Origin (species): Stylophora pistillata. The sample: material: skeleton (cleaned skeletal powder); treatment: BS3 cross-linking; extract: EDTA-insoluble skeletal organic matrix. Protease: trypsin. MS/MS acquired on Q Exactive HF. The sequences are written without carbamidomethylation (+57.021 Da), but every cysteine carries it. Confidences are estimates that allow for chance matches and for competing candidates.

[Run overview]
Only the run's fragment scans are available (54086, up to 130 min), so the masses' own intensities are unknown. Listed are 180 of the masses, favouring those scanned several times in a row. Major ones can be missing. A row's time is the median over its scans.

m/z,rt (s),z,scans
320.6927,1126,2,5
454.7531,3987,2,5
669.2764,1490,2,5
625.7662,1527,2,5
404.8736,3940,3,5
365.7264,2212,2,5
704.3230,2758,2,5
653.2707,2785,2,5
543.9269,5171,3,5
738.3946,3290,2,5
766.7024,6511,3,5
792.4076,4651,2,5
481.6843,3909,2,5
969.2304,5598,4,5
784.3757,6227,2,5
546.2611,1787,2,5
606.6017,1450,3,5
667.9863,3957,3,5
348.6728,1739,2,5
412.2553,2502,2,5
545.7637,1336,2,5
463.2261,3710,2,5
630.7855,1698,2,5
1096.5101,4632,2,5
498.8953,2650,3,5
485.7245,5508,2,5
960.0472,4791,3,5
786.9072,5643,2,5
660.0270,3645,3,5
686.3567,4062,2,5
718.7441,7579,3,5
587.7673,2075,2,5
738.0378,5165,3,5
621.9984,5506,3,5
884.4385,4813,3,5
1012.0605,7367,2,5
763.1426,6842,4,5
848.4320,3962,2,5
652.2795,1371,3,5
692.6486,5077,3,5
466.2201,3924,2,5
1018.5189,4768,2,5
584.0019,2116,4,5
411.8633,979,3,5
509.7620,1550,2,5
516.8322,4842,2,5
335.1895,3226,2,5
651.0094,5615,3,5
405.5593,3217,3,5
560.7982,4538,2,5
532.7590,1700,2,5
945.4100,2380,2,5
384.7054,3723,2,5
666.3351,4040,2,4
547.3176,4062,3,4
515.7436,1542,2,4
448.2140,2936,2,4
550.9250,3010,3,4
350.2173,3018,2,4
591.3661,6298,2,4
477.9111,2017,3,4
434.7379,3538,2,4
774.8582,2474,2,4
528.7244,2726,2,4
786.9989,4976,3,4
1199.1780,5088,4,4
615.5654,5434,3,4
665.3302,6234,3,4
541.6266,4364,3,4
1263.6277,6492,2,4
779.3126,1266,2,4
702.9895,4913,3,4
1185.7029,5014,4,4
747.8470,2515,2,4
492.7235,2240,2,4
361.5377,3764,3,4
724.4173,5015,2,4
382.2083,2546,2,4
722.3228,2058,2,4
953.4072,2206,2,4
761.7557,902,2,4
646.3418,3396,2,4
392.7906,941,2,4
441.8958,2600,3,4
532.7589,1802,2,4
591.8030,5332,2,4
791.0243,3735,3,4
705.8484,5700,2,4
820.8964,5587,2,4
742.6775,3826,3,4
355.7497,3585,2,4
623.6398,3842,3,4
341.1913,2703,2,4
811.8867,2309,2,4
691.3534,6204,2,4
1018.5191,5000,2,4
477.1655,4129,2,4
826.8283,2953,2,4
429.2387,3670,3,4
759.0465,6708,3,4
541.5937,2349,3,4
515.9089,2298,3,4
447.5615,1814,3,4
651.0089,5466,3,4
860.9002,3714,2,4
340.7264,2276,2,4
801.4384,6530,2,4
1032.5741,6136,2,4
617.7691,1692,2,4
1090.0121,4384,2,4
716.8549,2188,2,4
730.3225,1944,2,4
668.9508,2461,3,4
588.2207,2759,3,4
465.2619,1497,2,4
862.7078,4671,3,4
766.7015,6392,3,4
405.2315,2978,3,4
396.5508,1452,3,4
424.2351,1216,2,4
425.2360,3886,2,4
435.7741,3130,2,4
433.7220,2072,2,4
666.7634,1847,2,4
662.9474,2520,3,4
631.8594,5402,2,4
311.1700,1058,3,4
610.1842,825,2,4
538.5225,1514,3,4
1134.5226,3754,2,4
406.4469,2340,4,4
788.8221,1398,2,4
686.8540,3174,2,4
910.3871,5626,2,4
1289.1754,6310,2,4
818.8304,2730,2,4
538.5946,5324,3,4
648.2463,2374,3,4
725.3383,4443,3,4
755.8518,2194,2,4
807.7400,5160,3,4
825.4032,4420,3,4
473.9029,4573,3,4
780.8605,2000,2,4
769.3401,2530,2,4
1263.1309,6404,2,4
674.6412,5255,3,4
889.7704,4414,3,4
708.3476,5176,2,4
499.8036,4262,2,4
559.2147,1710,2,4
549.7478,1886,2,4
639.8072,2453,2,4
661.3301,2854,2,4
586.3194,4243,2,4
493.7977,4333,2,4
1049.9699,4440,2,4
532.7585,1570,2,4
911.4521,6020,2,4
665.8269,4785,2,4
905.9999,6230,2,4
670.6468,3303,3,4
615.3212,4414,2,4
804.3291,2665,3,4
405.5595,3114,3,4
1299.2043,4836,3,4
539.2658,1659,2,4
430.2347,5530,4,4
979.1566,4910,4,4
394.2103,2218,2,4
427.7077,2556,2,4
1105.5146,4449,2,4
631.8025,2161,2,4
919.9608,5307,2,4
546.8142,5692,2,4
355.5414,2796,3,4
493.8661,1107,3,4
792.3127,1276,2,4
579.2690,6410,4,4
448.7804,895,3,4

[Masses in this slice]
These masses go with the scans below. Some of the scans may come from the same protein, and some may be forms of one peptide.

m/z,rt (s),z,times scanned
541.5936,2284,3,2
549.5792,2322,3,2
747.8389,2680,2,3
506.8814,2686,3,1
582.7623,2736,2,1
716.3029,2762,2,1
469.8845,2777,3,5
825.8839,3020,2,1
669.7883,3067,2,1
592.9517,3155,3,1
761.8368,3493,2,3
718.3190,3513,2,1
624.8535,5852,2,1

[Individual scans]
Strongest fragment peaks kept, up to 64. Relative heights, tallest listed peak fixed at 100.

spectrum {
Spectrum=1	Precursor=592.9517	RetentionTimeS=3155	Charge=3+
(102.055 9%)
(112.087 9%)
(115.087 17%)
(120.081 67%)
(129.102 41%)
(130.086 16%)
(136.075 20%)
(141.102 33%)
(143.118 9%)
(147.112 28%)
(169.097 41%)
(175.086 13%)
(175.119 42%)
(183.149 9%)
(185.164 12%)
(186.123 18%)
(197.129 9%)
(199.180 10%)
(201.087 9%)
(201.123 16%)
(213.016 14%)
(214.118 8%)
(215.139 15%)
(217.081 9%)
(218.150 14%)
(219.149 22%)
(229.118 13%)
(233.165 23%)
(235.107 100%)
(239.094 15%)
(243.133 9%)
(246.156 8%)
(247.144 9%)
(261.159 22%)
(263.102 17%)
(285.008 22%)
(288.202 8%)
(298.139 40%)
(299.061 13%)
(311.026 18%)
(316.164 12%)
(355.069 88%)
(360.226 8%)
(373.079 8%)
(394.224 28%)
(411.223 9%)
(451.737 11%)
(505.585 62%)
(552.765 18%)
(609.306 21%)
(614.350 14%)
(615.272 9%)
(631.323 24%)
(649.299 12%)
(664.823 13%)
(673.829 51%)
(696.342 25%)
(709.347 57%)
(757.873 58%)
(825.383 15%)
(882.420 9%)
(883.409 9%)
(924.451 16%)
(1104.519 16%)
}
Fragment annotation:
235.107  a2
120.081  imm F
505.585  y14 3+
757.873  y14 2+
709.347  y13 2+
673.829  y12 2+
129.102  y1-H2O
298.139  internal PAE
394.224  y7 2+
147.112  y1
609.306  y11 2+
552.765  y10 2+
263.102  b2
201.123  y2-NH3
130.086  y1-NH3
1104.519  y10
218.150  y2
664.823  y12-H2O 2+
316.164  internal FPA
451.737  y8 2+
112.087  imm R-NH3
411.223  internal PAEI
102.055  imm E
360.226  y4
214.118  internal AAA
Ranked matches:
* DFPAEISDDDRK(+27.99)AAAK [leaning]
From: Uncharacterized protein (AWC38_SpisGene4534, A0A2B4SQ90), if the peptide is right

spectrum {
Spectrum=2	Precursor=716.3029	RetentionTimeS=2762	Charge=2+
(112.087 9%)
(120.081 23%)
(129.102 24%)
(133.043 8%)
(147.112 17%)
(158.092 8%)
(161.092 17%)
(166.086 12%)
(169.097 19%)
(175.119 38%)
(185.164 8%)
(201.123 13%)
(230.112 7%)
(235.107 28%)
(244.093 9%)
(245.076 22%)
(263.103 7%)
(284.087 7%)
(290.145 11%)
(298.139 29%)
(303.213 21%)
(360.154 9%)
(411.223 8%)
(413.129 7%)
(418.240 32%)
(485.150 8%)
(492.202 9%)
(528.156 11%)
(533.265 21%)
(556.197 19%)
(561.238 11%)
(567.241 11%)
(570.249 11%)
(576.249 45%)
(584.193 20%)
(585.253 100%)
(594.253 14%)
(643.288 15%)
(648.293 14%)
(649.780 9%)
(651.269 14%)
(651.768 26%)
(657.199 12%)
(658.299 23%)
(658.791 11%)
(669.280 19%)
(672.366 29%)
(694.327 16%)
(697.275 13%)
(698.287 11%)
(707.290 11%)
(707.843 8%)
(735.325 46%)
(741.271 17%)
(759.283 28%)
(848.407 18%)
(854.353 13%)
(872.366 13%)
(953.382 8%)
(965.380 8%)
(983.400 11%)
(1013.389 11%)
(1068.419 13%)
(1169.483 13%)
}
Fragment annotation:
585.253  y10 2+
735.325  y6
576.249  y10-H2O 2+
418.240  y3
235.107  a2
129.102  y1-H2O
120.081  imm F
303.213  y2
533.265  y4
584.193  b5
169.097  internal PA
556.197  a5
669.280  a6
848.407  y7
147.112  y1
648.293  y5
697.275  b6
201.123  internal IS
983.400  y8-H2O
658.791  y11 2+
707.290  parent-H2O 2+
492.202  y8-H2O 2+
112.087  imm R-NH3
649.780  y11-H2O 2+
360.154  b3
263.103  b2
Ranked matches:
* DFPAEISDDDRK plus an aluminium ion in place of three protons (+23.958 Da), site not determined [fairly confident]
From: Uncharacterized protein (AWC38_SpisGene4534, A0A2B4SQ90)

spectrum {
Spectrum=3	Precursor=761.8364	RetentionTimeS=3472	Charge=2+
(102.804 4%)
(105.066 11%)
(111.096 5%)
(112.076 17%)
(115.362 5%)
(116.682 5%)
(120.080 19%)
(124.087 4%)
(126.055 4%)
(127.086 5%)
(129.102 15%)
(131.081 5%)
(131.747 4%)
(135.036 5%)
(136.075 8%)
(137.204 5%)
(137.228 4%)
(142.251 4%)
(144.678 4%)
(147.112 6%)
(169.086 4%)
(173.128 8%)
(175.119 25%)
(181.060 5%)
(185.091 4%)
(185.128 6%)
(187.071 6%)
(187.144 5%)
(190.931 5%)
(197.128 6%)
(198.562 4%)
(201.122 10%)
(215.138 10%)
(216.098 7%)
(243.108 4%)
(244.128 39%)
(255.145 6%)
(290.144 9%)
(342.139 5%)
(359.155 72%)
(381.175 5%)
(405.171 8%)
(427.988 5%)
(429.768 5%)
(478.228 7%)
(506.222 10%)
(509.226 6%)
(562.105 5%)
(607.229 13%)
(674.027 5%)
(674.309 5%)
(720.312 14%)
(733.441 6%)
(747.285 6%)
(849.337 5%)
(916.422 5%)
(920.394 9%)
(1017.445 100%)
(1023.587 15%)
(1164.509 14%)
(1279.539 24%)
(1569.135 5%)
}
Fragment annotation:
1017.445  y9
359.155  b3
244.128  b2
175.119  y1
1279.539  y11
120.080  imm F
1164.509  y10
720.312  y6
607.229  y5
506.222  b4
201.122  internal IS
290.144  y2
920.394  y8
173.128  internal IS-CO
405.171  y3
478.228  a4
509.226  y9 2+
674.309  b6
Ranked matches:
* SK(+27.99)DFPAEISDDDR [leaning]
* (+27.99)-SKDFPAEISDDDR [doubtful]
* S(+27.99)KDFPAEISDDDR [doubtful]
Same sequence; the site is what is uncertain.
From: Uncharacterized protein (AWC38_SpisGene4534, A0A2B4SQ90)

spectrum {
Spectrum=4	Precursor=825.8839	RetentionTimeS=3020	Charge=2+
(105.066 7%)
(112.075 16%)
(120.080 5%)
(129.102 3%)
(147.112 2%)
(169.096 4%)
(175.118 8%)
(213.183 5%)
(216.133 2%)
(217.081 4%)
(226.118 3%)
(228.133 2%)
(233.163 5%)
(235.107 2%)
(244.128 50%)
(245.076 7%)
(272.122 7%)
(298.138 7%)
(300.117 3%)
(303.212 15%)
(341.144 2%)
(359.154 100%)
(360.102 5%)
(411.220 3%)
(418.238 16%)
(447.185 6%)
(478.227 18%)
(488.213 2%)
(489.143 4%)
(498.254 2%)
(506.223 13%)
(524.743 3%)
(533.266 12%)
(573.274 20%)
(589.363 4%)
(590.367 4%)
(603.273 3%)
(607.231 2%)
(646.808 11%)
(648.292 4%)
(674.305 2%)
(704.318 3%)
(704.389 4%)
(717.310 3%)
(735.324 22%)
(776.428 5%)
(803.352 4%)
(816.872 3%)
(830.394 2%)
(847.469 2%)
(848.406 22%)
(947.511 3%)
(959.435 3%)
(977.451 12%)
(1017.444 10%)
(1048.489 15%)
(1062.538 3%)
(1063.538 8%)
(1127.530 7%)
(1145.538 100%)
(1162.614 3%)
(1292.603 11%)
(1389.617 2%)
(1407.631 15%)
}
Relative to scan 2, this peptide measures about 219.16 Da heavier. The peaks in common include that scan's y1, y2, y3, y4, y5, y6 and y7. Shifted by that mass: scan 2's b5 to 803.352 (b7 here).
Fragment annotation:
359.154  b3
1145.538  y10
244.128  b2
735.324  y6
848.406  y7
573.274  y10 2+
478.227  a4
418.238  y3
1048.489  y9
303.212  y2
1407.631  y12
506.223  b4
533.266  y4
977.451  y8
646.808  y11 2+
1292.603  y11
1127.530  y10-H2O
272.122  internal K(+27.99)D
298.138  internal PAE
120.080  imm F
803.352  b7
648.292  y5
169.096  internal PA
411.220  internal PAEI
704.318  y12 2+
959.435  y8-H2O
129.102  y1-H2O
717.310  y6-H2O
603.273  b5
816.872  parent-H2O 2+
524.743  y9 2+
226.118  b2-H2O
488.213  b4-H2O
830.394  y7-H2O
341.144  b3-H2O
216.133  a2
147.112  y1
498.254  internal PAEIS
674.305  b6
1389.617  y12-H2O
Ranked matches:
* SK(+27.99)DFPAEISDDDRK [tentative]
* (+27.99)-SKDFPAEISDDDRK [doubtful]
* S(+27.99)KDFPAEISDDDRK [doubtful]
Same sequence; the site is what is uncertain.
From: Uncharacterized protein (AWC38_SpisGene4534, A0A2B4SQ90)

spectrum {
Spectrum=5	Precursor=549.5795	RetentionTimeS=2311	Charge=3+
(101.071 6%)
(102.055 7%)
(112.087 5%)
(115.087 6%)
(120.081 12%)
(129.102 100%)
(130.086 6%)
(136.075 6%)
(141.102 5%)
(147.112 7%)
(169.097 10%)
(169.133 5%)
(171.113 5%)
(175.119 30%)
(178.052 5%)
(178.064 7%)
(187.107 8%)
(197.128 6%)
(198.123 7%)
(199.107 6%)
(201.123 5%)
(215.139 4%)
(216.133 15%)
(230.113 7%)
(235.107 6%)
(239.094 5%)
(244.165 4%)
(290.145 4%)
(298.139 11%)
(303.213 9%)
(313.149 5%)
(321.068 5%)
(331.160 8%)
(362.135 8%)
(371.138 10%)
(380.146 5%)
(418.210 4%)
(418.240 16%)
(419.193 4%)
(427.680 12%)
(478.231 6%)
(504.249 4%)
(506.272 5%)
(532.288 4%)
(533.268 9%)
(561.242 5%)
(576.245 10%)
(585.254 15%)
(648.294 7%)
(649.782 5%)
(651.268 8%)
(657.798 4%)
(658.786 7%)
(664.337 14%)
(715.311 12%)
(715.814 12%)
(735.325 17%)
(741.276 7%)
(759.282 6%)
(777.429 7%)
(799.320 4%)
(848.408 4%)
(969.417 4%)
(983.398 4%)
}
Fragment annotation: -
Ranked matches: no confident match

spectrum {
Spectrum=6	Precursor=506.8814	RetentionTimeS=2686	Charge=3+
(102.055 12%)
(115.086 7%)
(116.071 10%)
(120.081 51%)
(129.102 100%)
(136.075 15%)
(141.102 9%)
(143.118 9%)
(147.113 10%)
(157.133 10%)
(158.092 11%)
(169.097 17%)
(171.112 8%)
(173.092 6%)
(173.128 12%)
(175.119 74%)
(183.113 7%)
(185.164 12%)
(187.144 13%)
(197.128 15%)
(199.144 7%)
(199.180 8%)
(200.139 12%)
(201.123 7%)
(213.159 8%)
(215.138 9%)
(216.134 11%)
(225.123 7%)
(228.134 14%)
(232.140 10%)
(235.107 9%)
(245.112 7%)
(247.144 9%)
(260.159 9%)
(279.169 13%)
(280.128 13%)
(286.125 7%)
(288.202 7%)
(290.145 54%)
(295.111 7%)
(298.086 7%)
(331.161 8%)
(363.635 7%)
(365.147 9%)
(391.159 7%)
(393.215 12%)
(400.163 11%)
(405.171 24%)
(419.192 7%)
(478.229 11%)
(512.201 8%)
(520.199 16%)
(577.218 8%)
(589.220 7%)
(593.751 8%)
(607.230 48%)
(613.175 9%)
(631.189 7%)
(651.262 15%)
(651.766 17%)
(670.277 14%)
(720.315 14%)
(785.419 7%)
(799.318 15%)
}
Fragment annotation: -
Ranked matches: no reliable match

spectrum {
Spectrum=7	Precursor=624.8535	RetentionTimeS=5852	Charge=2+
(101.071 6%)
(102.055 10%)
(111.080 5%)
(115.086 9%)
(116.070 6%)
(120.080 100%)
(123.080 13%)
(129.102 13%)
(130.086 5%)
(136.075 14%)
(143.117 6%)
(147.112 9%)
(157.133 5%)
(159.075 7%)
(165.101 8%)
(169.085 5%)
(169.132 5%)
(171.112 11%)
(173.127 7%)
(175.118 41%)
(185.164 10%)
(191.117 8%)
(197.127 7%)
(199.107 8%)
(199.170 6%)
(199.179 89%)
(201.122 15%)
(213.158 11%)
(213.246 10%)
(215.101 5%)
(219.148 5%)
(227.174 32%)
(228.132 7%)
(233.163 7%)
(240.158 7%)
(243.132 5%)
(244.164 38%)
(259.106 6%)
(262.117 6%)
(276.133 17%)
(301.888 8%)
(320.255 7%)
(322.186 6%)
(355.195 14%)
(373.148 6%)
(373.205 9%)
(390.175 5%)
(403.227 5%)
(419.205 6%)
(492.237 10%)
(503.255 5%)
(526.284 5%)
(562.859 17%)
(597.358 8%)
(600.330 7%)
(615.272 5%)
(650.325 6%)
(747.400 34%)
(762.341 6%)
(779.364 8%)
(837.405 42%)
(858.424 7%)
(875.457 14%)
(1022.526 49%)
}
Fragment annotation:
120.080  imm F
199.179  a2
1022.526  y8
244.164  y2
747.400  y6
227.174  b2
276.133  internal FQ
875.457  y7
355.195  y3-H2O
129.102  y1-H2O
102.055  imm E
373.205  y3
147.112  y1
600.330  y5
228.132  internal NI
858.424  y7-NH3
262.117  internal FN
101.071  imm Q
243.132  internal IE
390.175  internal QFN
130.086  y1-NH3
503.255  y8-NH3 2+
Ranked matches:
* LIFQFNIEPK [confident]
From: Inhibin beta B chain (INHBB, A0A2B4SDZ5)

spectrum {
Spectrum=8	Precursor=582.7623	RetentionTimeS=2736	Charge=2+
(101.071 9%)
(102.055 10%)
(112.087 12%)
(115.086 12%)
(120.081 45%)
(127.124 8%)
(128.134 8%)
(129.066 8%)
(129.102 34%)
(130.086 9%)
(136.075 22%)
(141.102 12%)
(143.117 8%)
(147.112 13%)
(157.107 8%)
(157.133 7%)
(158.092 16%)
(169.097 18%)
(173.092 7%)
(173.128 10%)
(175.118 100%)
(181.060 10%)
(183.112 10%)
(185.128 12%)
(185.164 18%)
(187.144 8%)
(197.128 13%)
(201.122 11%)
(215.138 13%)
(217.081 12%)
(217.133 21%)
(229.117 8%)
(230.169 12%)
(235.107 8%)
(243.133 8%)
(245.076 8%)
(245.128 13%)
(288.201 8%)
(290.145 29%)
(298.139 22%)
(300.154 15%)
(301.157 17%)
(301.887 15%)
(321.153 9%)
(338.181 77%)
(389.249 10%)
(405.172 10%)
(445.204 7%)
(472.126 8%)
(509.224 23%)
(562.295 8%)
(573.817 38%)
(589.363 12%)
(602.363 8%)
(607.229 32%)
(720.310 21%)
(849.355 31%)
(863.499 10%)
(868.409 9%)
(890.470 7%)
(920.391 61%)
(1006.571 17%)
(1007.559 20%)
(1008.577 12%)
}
Fragment annotation:
175.118  y1
920.391  y8
120.081  imm F
607.229  y5
849.355  y7
290.145  y2
509.224  y9 2+
298.139  internal PAE
217.133  a2
720.310  y6
158.092  y1-NH3
245.128  b2
112.087  imm R-NH3
405.172  y3
102.055  imm E
157.107  y1-H2O
445.204  b4
Ranked matches:
* FPAEISDDDR [confident]
From: Uncharacterized protein (AWC38_SpisGene4534, A0A2B4SQ90)

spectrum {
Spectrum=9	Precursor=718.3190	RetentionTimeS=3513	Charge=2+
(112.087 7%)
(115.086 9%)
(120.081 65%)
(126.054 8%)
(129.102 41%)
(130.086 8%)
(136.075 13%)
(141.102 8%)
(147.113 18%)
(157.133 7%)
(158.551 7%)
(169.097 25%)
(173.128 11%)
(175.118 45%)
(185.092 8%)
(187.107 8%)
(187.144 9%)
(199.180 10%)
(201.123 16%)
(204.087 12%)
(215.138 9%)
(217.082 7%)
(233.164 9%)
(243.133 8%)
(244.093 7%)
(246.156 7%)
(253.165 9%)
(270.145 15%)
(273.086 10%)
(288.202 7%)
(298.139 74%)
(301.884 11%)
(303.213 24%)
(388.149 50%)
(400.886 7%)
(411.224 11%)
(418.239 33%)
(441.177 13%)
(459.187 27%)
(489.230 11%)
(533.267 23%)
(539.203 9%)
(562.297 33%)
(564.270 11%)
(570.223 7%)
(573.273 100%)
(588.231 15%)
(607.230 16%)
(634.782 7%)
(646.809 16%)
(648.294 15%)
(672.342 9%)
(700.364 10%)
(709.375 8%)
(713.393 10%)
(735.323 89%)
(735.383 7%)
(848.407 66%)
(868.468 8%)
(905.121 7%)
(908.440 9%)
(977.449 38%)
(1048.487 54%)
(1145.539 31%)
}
Compared with scan 2, this peptide measures about 4.03 Da heavier. Shared peaks include that scan's y1, y2, y3, y4, y5, y6 and y7. Shifted by that mass: that scan's b5 to 588.231.
Fragment annotation:
573.273  y10 2+
735.323  y6
298.139  internal PAE
848.407  y7
120.081  imm F
1048.487  y9
388.149  b3
129.102  y1-H2O
977.449  y8
418.239  y3
1145.539  y10
459.187  b4
169.097  internal PA
303.213  y2
533.267  y4
147.113  y1
201.123  internal IS
646.809  y11 2+
588.231  b5
648.294  y5
441.177  b4-H2O
564.270  y10-H2O 2+
173.128  internal IS-CO
489.230  y8 2+
411.224  internal PAEI
273.086  b2-H2O
215.138  internal EI-CO
141.102  internal PA-CO
130.086  y1-NH3
243.133  internal EI
112.087  imm R-NH3
570.223  b5-H2O
Ranked matches:
* (+27.99)-DFPAEISDDDRK [fairly confident]
From: Uncharacterized protein (AWC38_SpisGene4534, A0A2B4SQ90)

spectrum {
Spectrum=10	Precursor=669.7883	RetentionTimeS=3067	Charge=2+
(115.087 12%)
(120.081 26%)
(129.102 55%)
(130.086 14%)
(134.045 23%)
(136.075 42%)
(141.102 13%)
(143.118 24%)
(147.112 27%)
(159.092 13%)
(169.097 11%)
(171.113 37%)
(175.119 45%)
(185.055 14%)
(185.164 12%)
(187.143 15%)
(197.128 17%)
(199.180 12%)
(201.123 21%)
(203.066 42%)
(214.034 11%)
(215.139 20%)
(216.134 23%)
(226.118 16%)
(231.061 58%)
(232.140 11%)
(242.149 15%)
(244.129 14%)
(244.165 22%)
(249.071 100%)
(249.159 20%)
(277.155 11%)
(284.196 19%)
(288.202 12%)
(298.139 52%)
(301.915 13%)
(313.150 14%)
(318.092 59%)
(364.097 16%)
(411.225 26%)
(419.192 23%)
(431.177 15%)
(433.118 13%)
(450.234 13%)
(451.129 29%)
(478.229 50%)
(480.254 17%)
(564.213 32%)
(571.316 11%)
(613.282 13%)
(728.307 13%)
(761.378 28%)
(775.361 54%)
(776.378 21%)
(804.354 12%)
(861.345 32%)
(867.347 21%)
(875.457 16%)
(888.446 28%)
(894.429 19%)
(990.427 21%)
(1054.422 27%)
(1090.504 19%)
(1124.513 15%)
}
Fragment annotation:
249.071  y2
318.092  internal SDD
231.061  y2-H2O
775.361  b7
298.139  internal PAE
478.229  b4
861.345  y8
564.213  y5
451.129  y4
888.446  b8
411.225  internal PAEI
120.081  imm F
134.045  y1
216.134  b2
1090.504  b10
364.097  y3
431.177  internal ISDD
313.150  b3-H2O
613.282  internal PAEISD
433.118  y4-H2O
450.234  a4
Ranked matches:
* SKDFPAEISDDD [confident]
From: Uncharacterized protein (AWC38_SpisGene4534, A0A2B4SQ90)

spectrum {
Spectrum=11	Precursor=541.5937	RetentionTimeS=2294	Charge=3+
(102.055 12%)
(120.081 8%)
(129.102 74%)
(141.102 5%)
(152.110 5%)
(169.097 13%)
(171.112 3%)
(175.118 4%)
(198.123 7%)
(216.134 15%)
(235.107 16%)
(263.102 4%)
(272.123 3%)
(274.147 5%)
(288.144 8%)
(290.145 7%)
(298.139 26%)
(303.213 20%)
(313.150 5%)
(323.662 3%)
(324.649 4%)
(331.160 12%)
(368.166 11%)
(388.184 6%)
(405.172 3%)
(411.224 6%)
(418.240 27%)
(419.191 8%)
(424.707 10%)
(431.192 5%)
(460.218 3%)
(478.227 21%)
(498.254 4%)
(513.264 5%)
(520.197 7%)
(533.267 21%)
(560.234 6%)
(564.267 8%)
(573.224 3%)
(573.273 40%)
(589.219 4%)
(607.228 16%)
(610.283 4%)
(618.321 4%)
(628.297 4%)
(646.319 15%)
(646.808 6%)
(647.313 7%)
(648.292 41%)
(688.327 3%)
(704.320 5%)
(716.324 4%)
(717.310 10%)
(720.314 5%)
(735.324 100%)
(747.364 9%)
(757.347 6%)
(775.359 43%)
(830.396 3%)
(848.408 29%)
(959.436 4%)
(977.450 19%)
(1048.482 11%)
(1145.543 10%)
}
Compared with scan 10, this peptide measures about 284.20 Da heavier. The peaks in common include that scan's b2, b4 and b7. Moved by the same mass: that scan's y1 to 418.240 (y3 here), y2 to 533.267 (y4 here), y3 to 648.292 (y5 here), y4 to 735.324 (y6 here), y5 to 848.408 (y7 here).
Fragment annotation:
735.324  y6
129.102  y1-H2O
775.359  b7
648.292  y5
573.273  y10 2+
848.408  y7
418.240  y3
298.139  internal PAE
533.267  y4
478.227  b4
303.213  y2
977.450  y8
235.107  internal DF-CO
216.134  b2
646.319  b6
169.097  internal PA
102.055  imm E
331.160  b3
368.166  y6 2+
1048.482  y9
424.707  y7 2+
1145.543  y10
717.310  y6-H2O
747.364  a7
564.267  y10-H2O 2+
288.144  b5 2+
120.081  imm F
647.313  y11 2+ M+1
198.123  b2-H2O
646.808  y11 2+
388.184  b7 2+
757.347  b7-H2O
411.224  internal PAEI
313.150  b3-H2O
704.320  y12 2+
431.192  internal DFPA
141.102  internal PA-CO
152.110  y2 2+
324.649  y5 2+
263.102  internal DF
618.321  a6
959.436  y8-H2O
498.254  internal PAEIS
323.662  b6 2+
460.218  b4-H2O
830.396  y7-H2O
Ranked matches:
* SKDFPAEISDDDRK [confident]
From: Uncharacterized protein (AWC38_SpisGene4534, A0A2B4SQ90)

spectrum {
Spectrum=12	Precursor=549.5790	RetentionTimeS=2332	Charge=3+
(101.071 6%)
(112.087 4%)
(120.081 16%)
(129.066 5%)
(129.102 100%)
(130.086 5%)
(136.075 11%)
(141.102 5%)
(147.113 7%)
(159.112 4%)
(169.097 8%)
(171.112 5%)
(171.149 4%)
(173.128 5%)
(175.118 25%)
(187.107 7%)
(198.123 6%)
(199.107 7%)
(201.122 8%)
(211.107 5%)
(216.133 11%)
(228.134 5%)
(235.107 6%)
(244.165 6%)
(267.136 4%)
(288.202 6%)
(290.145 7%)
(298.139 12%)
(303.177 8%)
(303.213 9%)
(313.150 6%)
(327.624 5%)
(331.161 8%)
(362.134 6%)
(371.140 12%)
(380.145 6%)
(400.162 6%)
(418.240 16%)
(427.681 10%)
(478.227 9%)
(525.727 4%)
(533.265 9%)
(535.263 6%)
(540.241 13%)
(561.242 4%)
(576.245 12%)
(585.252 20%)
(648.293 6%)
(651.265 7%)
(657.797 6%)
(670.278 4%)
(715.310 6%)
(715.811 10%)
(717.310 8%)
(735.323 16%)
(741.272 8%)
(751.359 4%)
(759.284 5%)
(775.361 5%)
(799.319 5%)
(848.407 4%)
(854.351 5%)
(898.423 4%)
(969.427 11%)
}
Relative to scan 11, the neutral mass is about 23.96 Da heavier. Shared peaks include scan 11's b3, b4, y2, y3, y4, y5, y6 and y7. Moved by the same mass, divided by the ion's charge: that scan's b7 to 799.319, b7 2+ to 400.162, y10 2+ to 585.252.
Fragment annotation:
129.102  y1-H2O
585.252  y10 2+
735.323  y6
418.240  y3
120.081  imm F
576.245  y10-H2O 2+
216.133  b2
303.213  y2
533.265  y4
478.227  b4
717.310  y6-H2O
331.161  b3
147.113  y1
199.107  b2-NH3
313.150  b3-H2O
648.293  y5
198.123  b2-H2O
400.162  b7 2+
799.319  b7
130.086  y1-NH3
112.087  imm R-NH3
848.407  y7
267.136  y4 2+
Ranked matches:
* SKDFPAEISDDDRK and an aluminium ion in place of three protons (+23.958 Da), position not fixed by the fragments [fairly confident]
From: Uncharacterized protein (AWC38_SpisGene4534, A0A2B4SQ90)

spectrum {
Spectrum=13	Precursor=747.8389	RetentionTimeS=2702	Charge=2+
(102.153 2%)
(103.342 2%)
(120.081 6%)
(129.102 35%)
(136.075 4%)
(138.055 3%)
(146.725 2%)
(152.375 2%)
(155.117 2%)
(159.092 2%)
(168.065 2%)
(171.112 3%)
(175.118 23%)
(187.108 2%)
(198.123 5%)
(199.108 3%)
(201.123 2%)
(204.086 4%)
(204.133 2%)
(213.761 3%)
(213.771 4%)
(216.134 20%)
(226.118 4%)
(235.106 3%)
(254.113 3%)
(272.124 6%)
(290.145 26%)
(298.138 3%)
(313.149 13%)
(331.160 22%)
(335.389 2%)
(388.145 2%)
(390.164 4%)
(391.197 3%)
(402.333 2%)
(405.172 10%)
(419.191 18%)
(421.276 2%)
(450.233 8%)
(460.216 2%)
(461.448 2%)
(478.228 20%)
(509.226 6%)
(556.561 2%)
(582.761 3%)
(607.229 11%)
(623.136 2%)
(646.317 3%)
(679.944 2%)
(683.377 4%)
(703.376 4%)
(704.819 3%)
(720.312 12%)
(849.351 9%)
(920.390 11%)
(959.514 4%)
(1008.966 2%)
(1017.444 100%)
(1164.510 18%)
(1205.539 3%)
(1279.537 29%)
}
Relative to scan 11, the neutral mass is about 128.10 Da lighter. Shared peaks include scan 11's b2, b3, b4 and b6. Shifted by that mass: that scan's y2 to 175.118 (y1 here), y3 to 290.145 (y2 here), y4 to 405.172 (y3 here), y6 to 607.229 (y5 here), y7 to 720.312 (y6 here).
Fragment annotation:
1017.444  y9
1279.537  y11
290.145  y2
175.118  y1
331.160  b3
478.228  b4
216.134  b2
1164.510  y10
313.149  b3-H2O
720.312  y6
607.229  y5
920.390  y8
405.172  y3
849.351  y7
450.233  a4
509.226  y9 2+
120.081  imm F
198.123  b2-H2O
298.138  internal PAE
646.317  b6
582.761  y10 2+
391.197  internal KDF
199.108  b2-NH3
388.145  y3-NH3
460.216  b4-H2O
201.123  internal IS
Ranked matches:
* SKDFPAEISDDDR [confident]
From: Uncharacterized protein (AWC38_SpisGene4534, A0A2B4SQ90)

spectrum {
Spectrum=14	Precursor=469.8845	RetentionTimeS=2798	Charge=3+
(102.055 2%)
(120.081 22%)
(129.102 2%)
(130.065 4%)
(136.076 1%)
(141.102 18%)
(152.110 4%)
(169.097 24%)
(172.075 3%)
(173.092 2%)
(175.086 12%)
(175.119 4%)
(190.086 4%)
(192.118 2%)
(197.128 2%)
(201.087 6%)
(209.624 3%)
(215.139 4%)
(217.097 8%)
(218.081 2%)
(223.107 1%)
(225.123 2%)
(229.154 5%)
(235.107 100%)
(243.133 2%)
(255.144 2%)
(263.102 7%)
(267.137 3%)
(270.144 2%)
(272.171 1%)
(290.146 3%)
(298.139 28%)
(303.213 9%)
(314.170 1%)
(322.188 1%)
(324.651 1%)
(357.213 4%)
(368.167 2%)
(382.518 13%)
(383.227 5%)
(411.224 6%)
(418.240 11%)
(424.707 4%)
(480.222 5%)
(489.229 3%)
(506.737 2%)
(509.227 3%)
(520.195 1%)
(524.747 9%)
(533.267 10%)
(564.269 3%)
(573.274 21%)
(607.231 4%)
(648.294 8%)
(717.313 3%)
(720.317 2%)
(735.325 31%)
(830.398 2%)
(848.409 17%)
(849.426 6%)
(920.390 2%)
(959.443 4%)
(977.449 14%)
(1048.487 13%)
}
Compared with scan 2, this peptide measures about 23.96 Da lighter. Shared peaks include that scan's b2, y2, y3, y4, y5, y6 and y7. Shifted by that mass, divided by the ion's charge: scan 2's y10 2+ to 573.274.
Fragment annotation:
235.107  a2
735.325  y6
298.139  internal PAE
169.097  internal PA
120.081  imm F
573.274  y10 2+
141.102  internal PA-CO
848.409  y7
977.449  y8
1048.487  y9
382.518  y10 3+
418.240  y3
533.267  y4
303.213  y2
524.747  y9 2+
648.294  y5
263.102  b2
201.087  internal AE
411.224  internal PAEI
480.222  y8-H2O 2+
215.139  internal EI-CO
424.707  y7 2+
152.110  y2 2+
959.443  y8-H2O
209.624  y3 2+
564.269  y10-H2O 2+
717.313  y6-H2O
267.137  y4 2+
489.229  y8 2+
129.102  y1-H2O
243.133  internal EI
173.092  internal AE-CO
830.398  y7-H2O
368.167  y6 2+
102.055  imm E
225.123  internal EI-H2O
314.170  internal AEI
324.651  y5 2+
Ranked matches:
* DFPAEISDDDRK [confident]
From: Uncharacterized protein (AWC38_SpisGene4534, A0A2B4SQ90)

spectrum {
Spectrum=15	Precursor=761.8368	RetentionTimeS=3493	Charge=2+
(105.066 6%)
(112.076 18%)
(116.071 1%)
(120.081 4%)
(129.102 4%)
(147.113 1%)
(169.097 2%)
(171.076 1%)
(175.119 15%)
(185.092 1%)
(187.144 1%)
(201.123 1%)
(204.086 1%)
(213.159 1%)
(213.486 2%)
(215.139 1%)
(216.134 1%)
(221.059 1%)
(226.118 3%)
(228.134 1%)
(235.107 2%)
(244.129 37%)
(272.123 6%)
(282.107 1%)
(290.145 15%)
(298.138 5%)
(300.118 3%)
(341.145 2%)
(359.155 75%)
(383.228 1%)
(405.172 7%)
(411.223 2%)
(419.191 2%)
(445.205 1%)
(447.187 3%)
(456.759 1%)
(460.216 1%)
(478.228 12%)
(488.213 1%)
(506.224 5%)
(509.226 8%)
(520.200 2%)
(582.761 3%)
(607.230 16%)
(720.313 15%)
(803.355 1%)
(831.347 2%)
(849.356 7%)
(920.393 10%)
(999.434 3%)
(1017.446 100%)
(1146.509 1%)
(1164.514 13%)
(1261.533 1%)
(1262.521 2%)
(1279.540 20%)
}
Against scan 13, the neutral mass is about 28.00 Da heavier. The peaks in common include scan 13's y6, y7, y8, y9, y9 2+, y10, y10 2+ and y11. Shifted by that mass: scan 13's b2 to 244.129, b3 to 359.155, b4 to 506.224.
Fragment annotation:
1017.446  y9
359.155  b3
244.129  b2
1279.540  y11
607.230  y5
290.145  y2
175.119  y1
720.313  y6
1164.514  y10
478.228  a4
920.393  y8
509.226  y9 2+
849.356  y7
405.172  y3
272.123  internal K(+27.99)D
298.138  internal PAE
506.224  b4
120.081  imm F
226.118  b2-H2O
582.761  y10 2+
999.434  y9-H2O
520.200  y4
411.223  internal PAEI
341.145  b3-H2O
419.191  internal K(+27.99)DF
169.097  internal PA
831.347  y7-H2O
1262.521  y11-NH3
1261.533  y11-H2O
201.123  internal IS
216.134  a2
445.205  internal FPAE
803.355  b7
1146.509  y10-H2O
488.213  b4-H2O
Ranked matches:
* SK(+27.99)DFPAEISDDDR [fairly confident]
From: Uncharacterized protein (AWC38_SpisGene4534, A0A2B4SQ90)

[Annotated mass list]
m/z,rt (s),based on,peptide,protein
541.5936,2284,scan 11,SKDFPAEISDDDRK,Uncharacterized protein (A0A2B4SQ90)
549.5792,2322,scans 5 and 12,SKDFPAEISDDDRK + an aluminium ion in place of three protons (+23.958 Da) (site open),Uncharacterized protein (A0A2B4SQ90)
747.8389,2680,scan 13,SKDFPAEISDDDR,Uncharacterized protein (A0A2B4SQ90)
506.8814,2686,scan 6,unlabelled,-
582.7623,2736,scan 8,FPAEISDDDR,Uncharacterized protein (A0A2B4SQ90)
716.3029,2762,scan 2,DFPAEISDDDRK with an aluminium ion in place of three protons (+23.958 Da) (unlocalised),Uncharacterized protein (A0A2B4SQ90)
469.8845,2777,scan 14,DFPAEISDDDRK,Uncharacterized protein (A0A2B4SQ90)
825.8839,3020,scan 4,SK(+27.99)DFPAEISDDDRK (site uncertain),Uncharacterized protein (A0A2B4SQ90)
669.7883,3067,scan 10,SKDFPAEISDDD,Uncharacterized protein (A0A2B4SQ90)
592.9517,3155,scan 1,DFPAEISDDDRK(+27.99)AAAK (uncertain),"Uncharacterized protein (A0A2B4SQ90), if the peptide is right"
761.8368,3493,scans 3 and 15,SK(+27.99)DFPAEISDDDR,Uncharacterized protein (A0A2B4SQ90)
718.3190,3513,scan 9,(+27.99)-DFPAEISDDDRK,Uncharacterized protein (A0A2B4SQ90)
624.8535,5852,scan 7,LIFQFNIEPK,INHBB

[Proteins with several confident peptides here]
- Scans 2, 3, 4, 8, 9, 10, 11, 12, 13, 14 and 15: 5 peptides of Uncharacterized protein (AWC38_SpisGene4534, A0A2B4SQ90). These scans cover residues 226-239 of its 363 residues. Scan 1 may belong here too.